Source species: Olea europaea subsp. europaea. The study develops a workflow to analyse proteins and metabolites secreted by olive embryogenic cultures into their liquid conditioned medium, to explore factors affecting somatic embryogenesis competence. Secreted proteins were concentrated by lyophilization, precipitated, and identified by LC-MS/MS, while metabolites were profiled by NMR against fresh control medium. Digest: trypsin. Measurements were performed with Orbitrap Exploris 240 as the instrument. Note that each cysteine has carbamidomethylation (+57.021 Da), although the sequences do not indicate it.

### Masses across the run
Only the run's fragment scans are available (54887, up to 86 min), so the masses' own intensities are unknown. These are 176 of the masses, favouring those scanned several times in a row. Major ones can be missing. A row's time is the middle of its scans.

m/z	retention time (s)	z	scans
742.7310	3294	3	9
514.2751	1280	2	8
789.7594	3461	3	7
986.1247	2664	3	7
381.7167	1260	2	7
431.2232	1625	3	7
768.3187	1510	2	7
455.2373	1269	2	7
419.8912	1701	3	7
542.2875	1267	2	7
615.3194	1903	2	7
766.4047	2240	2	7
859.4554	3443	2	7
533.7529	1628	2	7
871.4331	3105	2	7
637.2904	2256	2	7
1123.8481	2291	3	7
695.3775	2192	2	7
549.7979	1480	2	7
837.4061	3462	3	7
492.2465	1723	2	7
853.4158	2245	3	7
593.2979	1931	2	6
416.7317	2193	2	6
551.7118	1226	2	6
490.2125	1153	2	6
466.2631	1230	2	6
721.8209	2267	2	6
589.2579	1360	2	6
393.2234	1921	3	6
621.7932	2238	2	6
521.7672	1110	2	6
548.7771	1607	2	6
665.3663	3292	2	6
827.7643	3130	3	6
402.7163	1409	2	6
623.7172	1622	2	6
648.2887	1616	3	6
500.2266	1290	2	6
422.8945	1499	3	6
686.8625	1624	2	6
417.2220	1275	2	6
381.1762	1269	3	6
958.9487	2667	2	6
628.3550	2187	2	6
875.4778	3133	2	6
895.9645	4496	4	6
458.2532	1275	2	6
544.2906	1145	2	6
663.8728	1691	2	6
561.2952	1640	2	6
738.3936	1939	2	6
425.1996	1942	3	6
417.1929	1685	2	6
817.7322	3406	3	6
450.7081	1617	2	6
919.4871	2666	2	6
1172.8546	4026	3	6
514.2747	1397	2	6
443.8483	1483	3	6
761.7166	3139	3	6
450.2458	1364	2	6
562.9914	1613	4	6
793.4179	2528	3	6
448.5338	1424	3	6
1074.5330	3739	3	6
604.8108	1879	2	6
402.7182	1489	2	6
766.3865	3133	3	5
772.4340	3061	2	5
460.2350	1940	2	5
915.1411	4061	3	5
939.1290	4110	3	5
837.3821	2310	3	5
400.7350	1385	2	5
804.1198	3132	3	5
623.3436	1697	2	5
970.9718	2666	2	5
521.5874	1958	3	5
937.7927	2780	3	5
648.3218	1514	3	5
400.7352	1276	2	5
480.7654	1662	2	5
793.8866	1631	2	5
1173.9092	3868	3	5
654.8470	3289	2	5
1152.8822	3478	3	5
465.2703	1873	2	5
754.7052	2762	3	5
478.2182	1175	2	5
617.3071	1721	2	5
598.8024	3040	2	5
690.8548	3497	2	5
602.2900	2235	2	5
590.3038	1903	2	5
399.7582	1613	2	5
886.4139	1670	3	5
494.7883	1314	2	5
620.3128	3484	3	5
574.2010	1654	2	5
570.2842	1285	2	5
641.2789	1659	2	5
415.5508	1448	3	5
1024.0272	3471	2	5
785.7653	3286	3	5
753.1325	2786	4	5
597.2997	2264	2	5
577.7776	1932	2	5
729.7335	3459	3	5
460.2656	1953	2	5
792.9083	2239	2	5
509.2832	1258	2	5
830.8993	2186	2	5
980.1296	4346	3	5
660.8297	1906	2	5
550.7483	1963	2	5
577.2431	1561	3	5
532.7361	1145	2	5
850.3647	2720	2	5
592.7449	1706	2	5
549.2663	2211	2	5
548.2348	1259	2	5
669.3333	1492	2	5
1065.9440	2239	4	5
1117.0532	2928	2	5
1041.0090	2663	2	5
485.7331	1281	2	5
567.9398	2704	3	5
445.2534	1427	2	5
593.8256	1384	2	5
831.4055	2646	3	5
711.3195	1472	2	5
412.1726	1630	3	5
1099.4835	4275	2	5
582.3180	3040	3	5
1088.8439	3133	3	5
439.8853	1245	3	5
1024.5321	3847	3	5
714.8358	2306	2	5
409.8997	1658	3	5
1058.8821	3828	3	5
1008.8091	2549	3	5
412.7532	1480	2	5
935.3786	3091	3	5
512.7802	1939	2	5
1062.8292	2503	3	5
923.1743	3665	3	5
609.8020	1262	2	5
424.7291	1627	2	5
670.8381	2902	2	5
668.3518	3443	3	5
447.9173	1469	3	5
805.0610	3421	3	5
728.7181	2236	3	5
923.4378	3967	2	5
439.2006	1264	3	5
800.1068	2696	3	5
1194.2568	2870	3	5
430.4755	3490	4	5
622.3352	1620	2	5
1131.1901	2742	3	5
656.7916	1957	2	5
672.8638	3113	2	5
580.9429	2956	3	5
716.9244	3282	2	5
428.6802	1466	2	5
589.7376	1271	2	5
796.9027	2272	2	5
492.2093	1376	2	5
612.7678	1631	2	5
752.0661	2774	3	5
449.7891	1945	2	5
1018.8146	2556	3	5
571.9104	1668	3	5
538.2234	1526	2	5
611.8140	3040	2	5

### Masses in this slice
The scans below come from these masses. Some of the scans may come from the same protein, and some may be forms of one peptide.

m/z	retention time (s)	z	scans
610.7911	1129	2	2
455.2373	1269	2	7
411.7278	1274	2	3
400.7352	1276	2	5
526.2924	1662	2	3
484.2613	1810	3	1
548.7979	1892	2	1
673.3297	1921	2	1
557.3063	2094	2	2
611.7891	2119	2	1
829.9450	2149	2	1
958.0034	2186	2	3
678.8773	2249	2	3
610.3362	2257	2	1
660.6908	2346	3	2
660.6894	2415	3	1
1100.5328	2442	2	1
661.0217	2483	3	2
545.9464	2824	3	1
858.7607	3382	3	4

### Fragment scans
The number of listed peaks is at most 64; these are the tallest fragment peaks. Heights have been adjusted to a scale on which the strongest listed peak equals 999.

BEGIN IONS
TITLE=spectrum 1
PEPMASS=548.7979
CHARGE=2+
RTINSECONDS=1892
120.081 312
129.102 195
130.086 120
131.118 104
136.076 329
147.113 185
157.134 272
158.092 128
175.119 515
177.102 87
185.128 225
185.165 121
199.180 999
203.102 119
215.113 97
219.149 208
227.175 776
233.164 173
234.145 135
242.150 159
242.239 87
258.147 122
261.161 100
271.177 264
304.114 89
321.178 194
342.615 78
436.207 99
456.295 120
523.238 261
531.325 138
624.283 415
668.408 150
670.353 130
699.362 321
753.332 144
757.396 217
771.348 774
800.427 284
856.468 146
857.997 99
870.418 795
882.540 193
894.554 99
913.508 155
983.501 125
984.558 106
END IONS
Match: LLVFTSDSSK
Probability correct: 99%
Labelled peaks:
120.08 immonium F
129.10 y1-H2O
130.09 y1-NH3
147.11 y1
199.18 a2
227.18 b2
234.15 y2
304.11 int TSD
321.18 y3
436.21 y4
523.24 y5
624.28 y6
753.33 y7-H2O
771.35 y7
870.42 y8
983.50 y9

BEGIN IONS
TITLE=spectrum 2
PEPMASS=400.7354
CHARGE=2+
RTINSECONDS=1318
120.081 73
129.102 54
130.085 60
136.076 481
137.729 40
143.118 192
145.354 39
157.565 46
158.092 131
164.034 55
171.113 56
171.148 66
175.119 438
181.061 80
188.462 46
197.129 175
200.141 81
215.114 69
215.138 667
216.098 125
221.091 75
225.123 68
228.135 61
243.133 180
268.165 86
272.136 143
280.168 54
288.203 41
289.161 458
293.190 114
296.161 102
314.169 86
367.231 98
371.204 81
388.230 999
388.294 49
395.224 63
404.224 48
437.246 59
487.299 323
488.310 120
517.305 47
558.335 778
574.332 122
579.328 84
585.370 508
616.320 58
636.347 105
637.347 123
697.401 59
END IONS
Match: ELAVVGGR
Probability correct: 90%
Labelled peaks:
143.12 int AV-CO
158.09 y1-NH3
171.11 int AV
175.12 y1
215.11 y2-NH3
215.14 a2
225.12 b2-H2O
243.13 b2
272.14 y3-NH3
289.16 y3
296.16 b3-H2O
314.17 b3
371.20 y4-NH3
388.23 y4
395.22 b4-H2O
487.30 y5
558.34 y6

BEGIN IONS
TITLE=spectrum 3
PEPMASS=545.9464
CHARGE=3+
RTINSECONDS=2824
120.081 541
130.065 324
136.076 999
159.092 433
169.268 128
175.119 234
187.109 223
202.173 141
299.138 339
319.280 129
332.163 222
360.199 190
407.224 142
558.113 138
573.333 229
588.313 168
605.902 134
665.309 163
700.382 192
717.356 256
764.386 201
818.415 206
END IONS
Match: M[+15.9949]AILSVWTEVEGQR via the M+1 peak
Probability correct: 85%
Labelled peaks:
159.09 immonium W
175.12 y1
332.16 b3
360.20 y3
588.31 y5
717.36 y6
818.42 y7

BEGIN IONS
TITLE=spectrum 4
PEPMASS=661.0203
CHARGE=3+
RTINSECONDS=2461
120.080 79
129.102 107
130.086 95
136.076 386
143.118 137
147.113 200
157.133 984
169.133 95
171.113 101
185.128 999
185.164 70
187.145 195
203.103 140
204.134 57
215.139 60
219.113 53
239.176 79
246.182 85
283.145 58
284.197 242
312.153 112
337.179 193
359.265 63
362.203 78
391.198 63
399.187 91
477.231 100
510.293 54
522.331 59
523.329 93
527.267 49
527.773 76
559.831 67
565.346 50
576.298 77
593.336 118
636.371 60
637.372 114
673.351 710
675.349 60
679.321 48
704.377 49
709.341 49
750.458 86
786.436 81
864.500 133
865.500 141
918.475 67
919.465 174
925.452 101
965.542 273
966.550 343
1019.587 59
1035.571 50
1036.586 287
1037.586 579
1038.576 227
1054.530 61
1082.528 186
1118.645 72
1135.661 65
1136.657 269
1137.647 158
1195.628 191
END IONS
Match: TLQLHPNN[+0.9840]YLIPVDSAGK
Probability correct: 65%
Other possibilities: TLQLHPN[+0.9840]NYLIPVDSAGK [30%]
Labelled peaks for the first candidate:
129.10 y1-H2O
130.09 y1-NH3
136.08 immonium Y
147.11 y1
187.15 a2
204.13 y2
215.14 b2
312.15 int PVD
337.18 y7(2+)
362.20 y4
399.19 int PVDS
477.23 y5
565.35 a5
576.30 y6
593.34 b5
673.35 y7
786.44 y8
919.47 b8
1054.53 a9
1082.53 b9

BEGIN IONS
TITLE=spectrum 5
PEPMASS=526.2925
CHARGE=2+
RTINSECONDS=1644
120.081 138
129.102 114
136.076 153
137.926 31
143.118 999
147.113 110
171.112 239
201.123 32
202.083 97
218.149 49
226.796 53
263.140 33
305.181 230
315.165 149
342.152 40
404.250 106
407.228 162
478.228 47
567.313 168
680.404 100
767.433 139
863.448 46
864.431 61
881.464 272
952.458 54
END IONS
Match: GINSLYVSAK
Probability correct: 99%
Labelled peaks:
129.10 y1-H2O
136.08 immonium Y
143.12 a2
147.11 y1
171.11 b2
201.12 y2-NH3
202.08 int NS
218.15 y2
263.14 int YV
305.18 y3
315.17 int INS
404.25 y4
478.23 int NSLY
567.31 y5
680.40 y6
767.43 y7
881.46 y8

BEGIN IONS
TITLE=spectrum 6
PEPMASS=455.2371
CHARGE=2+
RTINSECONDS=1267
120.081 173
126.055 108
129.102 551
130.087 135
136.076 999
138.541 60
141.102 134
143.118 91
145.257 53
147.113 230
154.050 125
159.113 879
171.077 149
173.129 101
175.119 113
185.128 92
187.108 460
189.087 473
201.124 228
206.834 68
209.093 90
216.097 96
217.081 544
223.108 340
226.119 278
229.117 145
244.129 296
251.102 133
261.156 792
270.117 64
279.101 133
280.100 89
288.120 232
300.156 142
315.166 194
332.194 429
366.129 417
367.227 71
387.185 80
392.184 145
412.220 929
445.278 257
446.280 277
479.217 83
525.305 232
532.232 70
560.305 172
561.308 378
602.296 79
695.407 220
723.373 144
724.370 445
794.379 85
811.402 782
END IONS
Match: VSYDLANK
Probability correct: 99%
Labelled peaks:
129.10 y1-H2O
130.09 y1-NH3
136.08 immonium Y
147.11 y1
159.11 a2
187.11 b2
244.13 y2-NH3
261.16 y2
300.16 int DLA
315.17 y3-NH3
332.19 y3
366.13 int SYD
392.18 int YDL
445.28 y4
479.22 int SYDL
560.31 y5
723.37 y6

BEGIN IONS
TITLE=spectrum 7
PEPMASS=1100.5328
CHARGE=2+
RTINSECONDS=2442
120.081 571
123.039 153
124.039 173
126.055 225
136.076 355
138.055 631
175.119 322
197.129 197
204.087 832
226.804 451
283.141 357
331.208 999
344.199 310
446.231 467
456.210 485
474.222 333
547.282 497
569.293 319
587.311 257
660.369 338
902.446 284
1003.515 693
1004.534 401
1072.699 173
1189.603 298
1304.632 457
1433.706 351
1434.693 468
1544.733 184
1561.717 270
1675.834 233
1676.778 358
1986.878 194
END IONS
Match: ITFYNQEDSVTNQLTN[+0.9840]GVR
Probability correct: 99%
Labelled peaks:
120.08 immonium F
136.08 immonium Y
175.12 y1
197.13 b2-H2O
331.21 y3
344.20 b3-H2O
446.23 y4
547.28 y5
660.37 y6
1003.52 y9
1189.60 y11
1304.63 y12
1433.71 y13
1544.73 y14-NH3
1561.72 y14

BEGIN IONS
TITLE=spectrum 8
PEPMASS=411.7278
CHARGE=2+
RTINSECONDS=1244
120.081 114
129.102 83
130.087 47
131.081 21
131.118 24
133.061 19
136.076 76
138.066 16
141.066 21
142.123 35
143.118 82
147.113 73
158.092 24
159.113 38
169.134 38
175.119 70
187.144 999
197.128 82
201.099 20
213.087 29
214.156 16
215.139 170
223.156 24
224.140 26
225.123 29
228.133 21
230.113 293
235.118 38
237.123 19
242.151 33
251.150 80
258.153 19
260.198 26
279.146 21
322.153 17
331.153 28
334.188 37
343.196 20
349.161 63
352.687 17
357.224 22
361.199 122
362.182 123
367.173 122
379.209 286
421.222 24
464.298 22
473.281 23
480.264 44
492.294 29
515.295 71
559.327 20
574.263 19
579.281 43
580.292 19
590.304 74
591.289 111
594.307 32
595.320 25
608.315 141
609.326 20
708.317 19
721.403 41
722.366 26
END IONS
Match: TLQLHPN
Probability correct: 99%
Labelled peaks:
133.06 y1
187.14 a2
197.13 b2-H2O
213.09 y2-NH3
214.16 int LQ-CO
215.14 b2
223.16 int LH-CO
230.11 y2
235.12 int HP
242.15 int LQ
251.15 int LH
343.20 b3
349.16 y3-H2O
352.69 y6-NH3(2+)
361.20 y6(2+)
367.17 y3
379.21 int QLH
492.29 int LQLH
591.29 y5-NH3
608.32 y5
721.40 y6

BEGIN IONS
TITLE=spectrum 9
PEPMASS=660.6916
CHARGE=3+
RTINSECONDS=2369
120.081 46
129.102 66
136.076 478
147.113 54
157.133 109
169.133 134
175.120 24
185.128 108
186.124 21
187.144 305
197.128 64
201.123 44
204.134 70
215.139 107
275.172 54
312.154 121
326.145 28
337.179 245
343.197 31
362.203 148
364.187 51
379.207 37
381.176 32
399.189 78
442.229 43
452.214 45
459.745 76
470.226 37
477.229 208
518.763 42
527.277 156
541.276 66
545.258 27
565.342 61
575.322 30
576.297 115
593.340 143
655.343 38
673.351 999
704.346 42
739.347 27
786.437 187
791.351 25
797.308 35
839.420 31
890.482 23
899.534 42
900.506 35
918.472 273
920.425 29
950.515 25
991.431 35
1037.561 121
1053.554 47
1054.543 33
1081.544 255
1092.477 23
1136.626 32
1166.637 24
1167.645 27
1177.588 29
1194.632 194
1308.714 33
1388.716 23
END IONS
Match: TLQLHPNNYLIPVDSAGK
Probability correct: 99%
Labelled peaks:
129.10 y1-H2O
136.08 immonium Y
147.11 y1
186.12 y2-H2O
187.14 a2
197.13 b2-H2O
204.13 y2
215.14 b2
275.17 y3
312.15 int PVD
326.15 int PNN
337.18 y7(2+)
343.20 b3
362.20 y4
379.21 int QLH
399.19 int PVDS
459.75 b8(2+)
470.23 int PVDSA
477.23 y5
541.28 b9(2+)
565.34 a5
575.32 b5-H2O
576.30 y6
593.34 b5
655.34 y7-H2O
673.35 y7
786.44 y8
890.48 a8
918.47 b8
1053.55 a9
1081.54 b9
1166.64 a10
1167.65 a10 13C
1177.59 b10-NH3
1194.63 b10

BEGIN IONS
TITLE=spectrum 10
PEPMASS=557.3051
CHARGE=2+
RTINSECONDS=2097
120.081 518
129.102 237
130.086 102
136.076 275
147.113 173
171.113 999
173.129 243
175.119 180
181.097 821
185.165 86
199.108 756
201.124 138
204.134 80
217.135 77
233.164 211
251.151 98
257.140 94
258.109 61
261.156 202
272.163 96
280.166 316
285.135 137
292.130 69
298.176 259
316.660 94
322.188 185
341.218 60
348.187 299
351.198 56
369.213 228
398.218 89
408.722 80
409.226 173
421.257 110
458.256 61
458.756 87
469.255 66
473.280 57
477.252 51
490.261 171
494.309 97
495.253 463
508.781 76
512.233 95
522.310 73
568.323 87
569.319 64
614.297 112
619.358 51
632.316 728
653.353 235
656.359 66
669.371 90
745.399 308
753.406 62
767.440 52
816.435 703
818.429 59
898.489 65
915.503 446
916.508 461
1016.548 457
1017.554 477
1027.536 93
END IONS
Match: PTVALHFSGGK
Probability correct: 99%
Labelled peaks:
120.08 immonium F
129.10 y1-H2O
130.09 y1-NH3
147.11 y1
171.11 a2
173.13 int TV-CO
181.10 b2-H2O
199.11 b2
201.12 int TV
204.13 y2
251.15 int LH
257.14 int HF-CO
261.16 y3
272.16 int TVA
280.17 b3-H2O
285.14 int HF
292.13 int FSG
298.18 b3
316.66 y6(2+)
322.19 int ALH
341.22 a4
348.19 y4
351.20 b4-H2O
369.21 b4
398.22 int LHF
408.72 y8(2+)
421.26 int VALH
458.26 y9(2+)
469.26 int ALHF
477.25 y5-H2O
495.25 y5
508.78 y10(2+)
614.30 y6-H2O
619.36 b6
632.32 y6
745.40 y7
816.44 y8
898.49 y9-NH3
915.50 y9
916.51 y9 13C
1016.55 y10
1017.55 y10 13C

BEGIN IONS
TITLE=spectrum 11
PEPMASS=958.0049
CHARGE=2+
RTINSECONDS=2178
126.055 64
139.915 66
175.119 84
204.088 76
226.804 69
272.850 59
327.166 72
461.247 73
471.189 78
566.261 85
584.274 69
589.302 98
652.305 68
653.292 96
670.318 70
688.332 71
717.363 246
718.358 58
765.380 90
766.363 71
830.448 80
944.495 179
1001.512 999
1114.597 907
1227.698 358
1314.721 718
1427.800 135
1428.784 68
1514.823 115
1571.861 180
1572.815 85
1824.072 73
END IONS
Match: AANSGSLSIIGNIQQQGTR
Probability correct: 99%
Labelled peaks:
175.12 y1
461.25 y4
471.19 b6-NH3
584.27 b7-NH3
589.30 y5
670.32 b8-H2O
688.33 b8
717.36 y6
830.45 y7
944.50 y8
1001.51 y9
1114.60 y10
1227.70 y11
1314.72 y12
1427.80 y13
1514.82 y14
1571.86 y15

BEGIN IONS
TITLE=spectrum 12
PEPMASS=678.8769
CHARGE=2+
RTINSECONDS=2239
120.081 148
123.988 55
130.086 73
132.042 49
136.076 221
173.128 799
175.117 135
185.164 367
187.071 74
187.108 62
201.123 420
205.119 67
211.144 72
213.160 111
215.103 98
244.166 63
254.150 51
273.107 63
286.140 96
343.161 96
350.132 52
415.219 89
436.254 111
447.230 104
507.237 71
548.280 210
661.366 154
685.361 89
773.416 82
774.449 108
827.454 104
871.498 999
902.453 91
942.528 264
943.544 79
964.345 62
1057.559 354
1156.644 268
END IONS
Match: SIVDAPLLTGSQR
Probability correct: 99%
Labelled peaks:
173.13 a2
175.12 y1
185.16 int IV-CO
187.07 int DA
187.11 int VD-CO
201.12 b2
211.14 int PL
213.16 int IV
215.10 int VD
286.14 int VDA
415.22 b4
436.25 y8(2+)
447.23 y4
548.28 y5
661.37 y6
774.45 y7
871.50 y8
942.53 y9
1057.56 y10
1156.64 y11

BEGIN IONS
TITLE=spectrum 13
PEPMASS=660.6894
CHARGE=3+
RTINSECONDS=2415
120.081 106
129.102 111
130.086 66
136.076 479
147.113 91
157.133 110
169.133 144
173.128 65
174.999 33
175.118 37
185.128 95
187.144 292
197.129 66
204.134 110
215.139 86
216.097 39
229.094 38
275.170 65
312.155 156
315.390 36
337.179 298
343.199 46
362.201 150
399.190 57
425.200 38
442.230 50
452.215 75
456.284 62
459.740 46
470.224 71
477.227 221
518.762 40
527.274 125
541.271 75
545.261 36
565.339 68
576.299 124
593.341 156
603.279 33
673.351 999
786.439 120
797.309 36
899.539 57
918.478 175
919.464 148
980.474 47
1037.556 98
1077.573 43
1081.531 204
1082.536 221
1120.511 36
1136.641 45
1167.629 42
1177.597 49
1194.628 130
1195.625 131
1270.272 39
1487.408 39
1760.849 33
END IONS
Same precursor as scan 9. The peaks in common include that scan's y2, y3, y4, y5, y6, y7, y7(2+) and y8.
Match: TLQLHPNNYLIPVDSAGK
Probability correct: 99%
Labelled peaks:
129.10 y1-H2O
130.09 y1-NH3
136.08 immonium Y
147.11 y1
187.14 a2
197.13 b2-H2O
204.13 y2
215.14 b2
216.10 int SAG
229.09 int NN
275.17 y3
312.16 int PVD
337.18 y7(2+)
343.20 b3
362.20 y4
399.19 int PVDS
456.28 b4
459.74 b8(2+)
470.22 int PVDSA
477.23 y5
541.27 b9(2+)
576.30 y6
593.34 b5
673.35 y7
786.44 y8
918.48 b8
1081.53 b9
1082.54 b9 13C
1177.60 b10-NH3
1194.63 b10
1195.63 b10 13C

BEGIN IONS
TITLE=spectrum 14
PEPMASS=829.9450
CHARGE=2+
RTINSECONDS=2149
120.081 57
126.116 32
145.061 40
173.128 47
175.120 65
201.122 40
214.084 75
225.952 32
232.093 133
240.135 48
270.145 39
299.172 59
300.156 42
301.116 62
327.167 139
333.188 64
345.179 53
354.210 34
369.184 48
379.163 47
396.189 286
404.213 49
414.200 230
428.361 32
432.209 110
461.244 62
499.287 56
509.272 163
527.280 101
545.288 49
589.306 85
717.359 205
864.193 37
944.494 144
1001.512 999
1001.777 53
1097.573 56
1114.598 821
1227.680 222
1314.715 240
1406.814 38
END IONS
Compared with scan 11, the neutral mass is about 256.12 Da lighter. Shared peaks include scan 11's y4, y5, y6, y8, y9, y10, y11 and y12. Moved by the same mass: scan 11's b8 to 432.21 (b5 here).
Match: SGSLSIIGNIQQQGTR
Probability correct: 99%
Labelled peaks:
145.06 b2
173.13 int SL-CO
175.12 y1
201.12 int SL
214.08 b3-H2O
232.09 b3
327.17 b4-H2O
333.19 y3
345.18 b4
404.21 a5
414.20 b5-H2O
432.21 b5
461.24 y4
527.28 b6-H2O
545.29 b6
589.31 y5
717.36 y6
944.49 y8
1001.51 y9
1097.57 y10-NH3
1114.60 y10
1227.68 y11
1314.72 y12

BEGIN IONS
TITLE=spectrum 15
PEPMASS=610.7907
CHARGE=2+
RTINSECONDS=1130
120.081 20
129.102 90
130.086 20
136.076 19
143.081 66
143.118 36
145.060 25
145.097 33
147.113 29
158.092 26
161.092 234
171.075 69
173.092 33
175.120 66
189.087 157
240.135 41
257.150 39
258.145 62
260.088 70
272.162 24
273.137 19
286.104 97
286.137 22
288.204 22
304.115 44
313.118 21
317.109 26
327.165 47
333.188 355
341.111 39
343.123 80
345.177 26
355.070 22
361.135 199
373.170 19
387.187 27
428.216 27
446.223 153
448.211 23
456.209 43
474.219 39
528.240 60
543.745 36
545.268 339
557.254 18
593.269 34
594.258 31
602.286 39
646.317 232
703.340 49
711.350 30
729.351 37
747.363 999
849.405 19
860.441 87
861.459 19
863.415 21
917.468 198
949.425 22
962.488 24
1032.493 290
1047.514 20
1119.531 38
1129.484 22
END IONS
Match: TAVDSAVSN[+0.9840]EAR
Probability correct: 60%
Labelled peaks:
145.10 a2
158.09 y1-NH3
173.09 b2
175.12 y1
240.14 int SAV-H2O
258.15 int SAV
272.16 b3
345.18 int SAVS
373.17 int AVDS
387.19 b4
446.22 a5
456.21 b5-H2O
474.22 b5
602.29 prec-NH3(2+)
729.35 y7-H2O
747.36 y7
949.43 y9
1119.53 y11

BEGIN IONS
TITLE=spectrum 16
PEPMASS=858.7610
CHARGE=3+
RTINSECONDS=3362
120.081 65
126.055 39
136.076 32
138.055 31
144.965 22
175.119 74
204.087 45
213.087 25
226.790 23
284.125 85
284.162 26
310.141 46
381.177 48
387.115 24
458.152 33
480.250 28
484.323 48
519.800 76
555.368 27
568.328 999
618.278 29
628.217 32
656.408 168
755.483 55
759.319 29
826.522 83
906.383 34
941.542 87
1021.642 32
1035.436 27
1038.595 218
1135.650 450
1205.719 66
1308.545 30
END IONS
Match: DSDSASTLEFDSAIPPDAVTAPLVR
Probability correct: 90%
Labelled peaks:
120.08 immonium F
175.12 y1
213.09 int PD
284.13 int PDA
310.14 int PPD
381.18 int PPDA
387.12 b4-H2O
458.15 b5-H2O
480.25 int PPDAV
484.32 y4
519.80 y10(2+)
555.37 y5
568.33 y11(2+)
656.41 y6
755.48 y7
759.32 b8-H2O
826.52 y8
906.38 b9
941.54 y9
1035.44 b10-H2O
1038.60 y10
1135.65 y11
1308.55 b13-H2O

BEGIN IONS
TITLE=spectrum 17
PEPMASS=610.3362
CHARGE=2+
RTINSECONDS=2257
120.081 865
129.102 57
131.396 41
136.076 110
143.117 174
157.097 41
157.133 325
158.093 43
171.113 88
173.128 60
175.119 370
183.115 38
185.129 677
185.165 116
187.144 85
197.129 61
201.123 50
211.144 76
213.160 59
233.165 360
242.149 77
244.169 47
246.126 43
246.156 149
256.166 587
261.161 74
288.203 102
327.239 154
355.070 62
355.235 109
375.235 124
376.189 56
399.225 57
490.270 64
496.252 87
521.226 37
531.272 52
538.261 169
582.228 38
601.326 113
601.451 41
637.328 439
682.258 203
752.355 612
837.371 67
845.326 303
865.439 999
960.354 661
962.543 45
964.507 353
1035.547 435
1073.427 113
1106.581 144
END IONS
Match: LAAVLDVYEAR
Probability correct: 99%
Labelled peaks:
136.08 immonium Y
143.12 int AV-CO
157.13 a2
158.09 y1-NH3
171.11 int AV
175.12 y1
185.13 b2
185.17 int VL-CO
213.16 int VL
242.15 int AAV
246.16 y2
256.17 b3
327.24 a4
355.24 b4
399.23 int AVLD
538.26 y4
601.33 prec-H2O(2+)
637.33 y5
752.36 y6
865.44 y7
964.51 y8
1035.55 y9
1106.58 y10

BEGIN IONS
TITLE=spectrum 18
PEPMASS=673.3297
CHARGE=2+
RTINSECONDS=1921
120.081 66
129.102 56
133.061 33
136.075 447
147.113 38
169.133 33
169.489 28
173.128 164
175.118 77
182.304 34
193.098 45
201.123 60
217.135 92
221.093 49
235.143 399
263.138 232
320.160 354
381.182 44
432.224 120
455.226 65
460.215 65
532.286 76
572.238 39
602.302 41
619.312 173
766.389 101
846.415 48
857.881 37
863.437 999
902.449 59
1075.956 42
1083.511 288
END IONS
Match: VYGYPFSGATQR
Probability correct: 99%
Labelled peaks:
120.08 immonium F
136.08 immonium Y
175.12 y1
193.10 int YG-CO
221.09 int YG
235.14 a2
263.14 b2
320.16 b3
432.22 y8(2+)
460.22 int PFSGA
532.29 y5
619.31 y6
766.39 y7
846.42 y8-NH3
863.44 y8
1083.51 y10

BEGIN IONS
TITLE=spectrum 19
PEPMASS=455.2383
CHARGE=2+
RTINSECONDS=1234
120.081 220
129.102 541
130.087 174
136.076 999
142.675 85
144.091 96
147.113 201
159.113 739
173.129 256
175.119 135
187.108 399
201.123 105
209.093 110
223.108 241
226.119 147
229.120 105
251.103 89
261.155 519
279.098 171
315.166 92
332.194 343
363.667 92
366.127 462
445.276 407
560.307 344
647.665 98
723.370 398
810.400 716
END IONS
The same precursor as scan 6. The peaks in common include scan 6's b2, y1, y2, y3, y4, y5 and y6.
Match: VSYDLANK
Probability correct: 99%
Labelled peaks:
129.10 y1-H2O
130.09 y1-NH3
136.08 immonium Y
147.11 y1
159.11 a2
187.11 b2
201.12 int DL-CO
223.11 int SY-CO
229.12 int DL
251.10 int SY
261.16 y2
279.10 int YD
315.17 y3-NH3
332.19 y3
445.28 y4
560.31 y5
723.37 y6
810.40 y7

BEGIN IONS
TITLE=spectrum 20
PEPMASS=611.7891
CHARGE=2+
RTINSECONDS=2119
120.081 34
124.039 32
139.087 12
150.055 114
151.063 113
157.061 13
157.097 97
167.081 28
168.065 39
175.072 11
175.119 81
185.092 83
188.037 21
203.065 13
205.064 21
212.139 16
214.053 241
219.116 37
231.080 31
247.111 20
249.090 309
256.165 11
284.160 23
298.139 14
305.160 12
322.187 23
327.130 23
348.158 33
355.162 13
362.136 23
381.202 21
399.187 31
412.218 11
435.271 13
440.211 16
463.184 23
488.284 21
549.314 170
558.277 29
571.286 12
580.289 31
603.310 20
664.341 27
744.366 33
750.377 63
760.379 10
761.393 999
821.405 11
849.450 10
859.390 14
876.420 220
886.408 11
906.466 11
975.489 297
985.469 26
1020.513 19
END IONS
Match: SDGGGVFDVVDR
Probability correct: 90%
Labelled peaks:
120.08 immonium F
175.07 a2
175.12 y1
203.07 b2
488.28 y4
603.31 y5
750.38 y6
849.45 y7
906.47 y8
1020.51 y10
Likely interfering peptide: TM[+15.9949]VDPDNLFR (2+, m/z 612.29): b2 249.09, y2 322.19, b3 348.16, y3 435.27, b4 463.18, y4 549.31, y5 664.34, y6 761.39, y7 876.42, y8 975.49

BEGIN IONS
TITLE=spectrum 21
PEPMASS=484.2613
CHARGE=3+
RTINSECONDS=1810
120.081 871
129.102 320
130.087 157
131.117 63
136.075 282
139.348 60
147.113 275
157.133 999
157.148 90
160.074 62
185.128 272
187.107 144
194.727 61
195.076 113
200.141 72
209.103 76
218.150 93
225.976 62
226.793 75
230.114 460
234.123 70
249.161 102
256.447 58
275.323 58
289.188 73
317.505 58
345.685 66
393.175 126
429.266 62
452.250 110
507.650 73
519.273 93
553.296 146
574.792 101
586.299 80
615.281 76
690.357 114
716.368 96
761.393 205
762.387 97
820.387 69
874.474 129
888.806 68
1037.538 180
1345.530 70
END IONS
Match: AITQYLAHTYAAK
Probability correct: 99%
Labelled peaks:
129.10 y1-H2O
130.09 y1-NH3
136.08 immonium Y
147.11 y1
157.13 a2
185.13 b2
200.14 y2-H2O
209.10 int AH
218.15 y2
230.11 int TQ
289.19 y3
345.69 y6(2+)
393.18 int TQY
452.25 y4
519.27 y9(2+)
553.30 y5
574.79 y10-NH3(2+)
690.36 y6
761.39 y7
874.47 y8
1037.54 y9

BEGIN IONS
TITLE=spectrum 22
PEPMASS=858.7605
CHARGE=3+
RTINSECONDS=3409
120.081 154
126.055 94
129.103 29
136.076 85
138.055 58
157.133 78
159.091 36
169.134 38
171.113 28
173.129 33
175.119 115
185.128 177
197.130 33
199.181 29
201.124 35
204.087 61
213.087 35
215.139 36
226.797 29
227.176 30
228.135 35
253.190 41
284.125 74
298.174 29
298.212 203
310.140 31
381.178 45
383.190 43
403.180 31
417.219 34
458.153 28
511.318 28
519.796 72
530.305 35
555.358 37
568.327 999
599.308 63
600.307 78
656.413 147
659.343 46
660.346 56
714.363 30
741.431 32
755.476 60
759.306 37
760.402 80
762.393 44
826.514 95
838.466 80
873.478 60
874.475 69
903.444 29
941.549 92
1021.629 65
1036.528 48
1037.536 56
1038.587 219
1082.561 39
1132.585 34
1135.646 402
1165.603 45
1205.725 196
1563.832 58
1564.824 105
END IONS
Same precursor as scan 16. Recurring here: scan 16's y6, y7, y8, y9, y10, y10(2+), y11 and y11(2+).
Match: DSDSASTLEFDSAIPPDAVTAPLVR
Probability correct: 90%
Labelled peaks:
120.08 immonium F
157.13 int AI-CO
171.11 int AV
173.13 int VT-CO
175.12 y1
185.13 int AI
197.13 int TL-H2O
201.12 int VT
213.09 int PD
215.14 int TL
284.13 int PDA
310.14 int PPD
381.18 int PPDA
383.19 int PDAV
458.15 b5-H2O
519.80 y10(2+)
555.36 y5
568.33 y11(2+)
656.41 y6
755.48 y7
759.31 b8-H2O
826.51 y8
941.55 y9
1038.59 y10
1135.65 y11

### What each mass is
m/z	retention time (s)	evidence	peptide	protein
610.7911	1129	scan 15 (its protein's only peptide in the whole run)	TAVDSAVSN[+0.9840]EAR (uncertain)	Peroxidase (A0A8S0RBM1), if the peptide is right (rests on one peptide)
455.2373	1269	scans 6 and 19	VSYDLANK	ASPARTIC PROTEASE IN GUARD CELL 1-like (A0A8S0S7R2)
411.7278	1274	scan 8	TLQLHPN	ASPARTIC PROTEASE IN GUARD CELL 1-like (A0A8S0S7R2)
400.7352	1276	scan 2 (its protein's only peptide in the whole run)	ELAVVGGR	Dirigent protein (A0A8S0PEK6) (rests on one peptide)
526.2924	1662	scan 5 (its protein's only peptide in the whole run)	GINSLYVSAK	Non-specific lipid-transfer protein (A0A8S0UVX9) (rests on one peptide)
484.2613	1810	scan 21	AITQYLAHTYAAK	glutathione transferase (A0A8S0TV38)
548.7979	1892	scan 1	LLVFTSDSSK	PI-PLC X domain-containing At5g67130 (A0A8S0T9N5)
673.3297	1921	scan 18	VYGYPFSGATQR	glutathione transferase (A0A8S0TV38)
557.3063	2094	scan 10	PTVALHFSGGK	ASPARTIC PROTEASE IN GUARD CELL 1-like (A0A8S0S7R2)
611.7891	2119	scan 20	SDGGGVFDVVDR	PI-PLC X domain-containing At5g67130 (A0A8S0T9N5)
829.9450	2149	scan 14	SGSLSIIGNIQQQGTR	ASPARTIC PROTEASE IN GUARD CELL 1-like (A0A8S0S7R2)
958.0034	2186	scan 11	AANSGSLSIIGNIQQQGTR	ASPARTIC PROTEASE IN GUARD CELL 1-like (A0A8S0S7R2)
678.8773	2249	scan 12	SIVDAPLLTGSQR	PI-PLC X domain-containing At5g67130 (A0A8S0T9N5)
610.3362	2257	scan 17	LAAVLDVYEAR	glutathione transferase (A0A8S0TV38)
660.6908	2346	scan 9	TLQLHPNNYLIPVDSAGK	ASPARTIC PROTEASE IN GUARD CELL 1-like (A0A8S0S7R2)
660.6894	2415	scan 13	TLQLHPNNYLIPVDSAGK	ASPARTIC PROTEASE IN GUARD CELL 1-like (A0A8S0S7R2)
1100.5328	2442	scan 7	ITFYNQEDSVTNQLTN[+0.9840]GVR	PI-PLC X domain-containing At5g67130 (A0A8S0T9N5)
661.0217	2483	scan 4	TLQLHPNN[+0.9840]YLIPVDSAGK (site uncertain)	ASPARTIC PROTEASE IN GUARD CELL 1-like (A0A8S0S7R2)
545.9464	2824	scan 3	M[+15.9949]AILSVWTEVEGQR via the M+1 peak	glutathione transferase (A0A8S0TV38)
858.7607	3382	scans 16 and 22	DSDSASTLEFDSAIPPDAVTAPLVR	ASPARTIC PROTEASE IN GUARD CELL 1 (A0A8S0UZV4)

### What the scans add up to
- Scans 1, 7, 12 and 20: 4 peptides of PI-PLC X domain-containing At5g67130 (OLEA9_A037453, A0A8S0T9N5). These scans cover residues 93-124, 228-237 and 331-342 of its 418 residues.
- Scans 3, 17, 18 and 21: 4 peptides of glutathione transferase (OLEA9_A024298, A0A8S0TV38). These scans cover residues 5-16, 69-81, 93-106 and 140-150 of its 213 residues.
- Scans 4, 6, 8, 9, 10, 11, 13, 14 and 19: 6 peptides of ASPARTIC PROTEASE IN GUARD CELL 1-like (OLEA9_A087094, A0A8S0S7R2). These scans cover residues 414-442 and 448-474 of its 483 residues.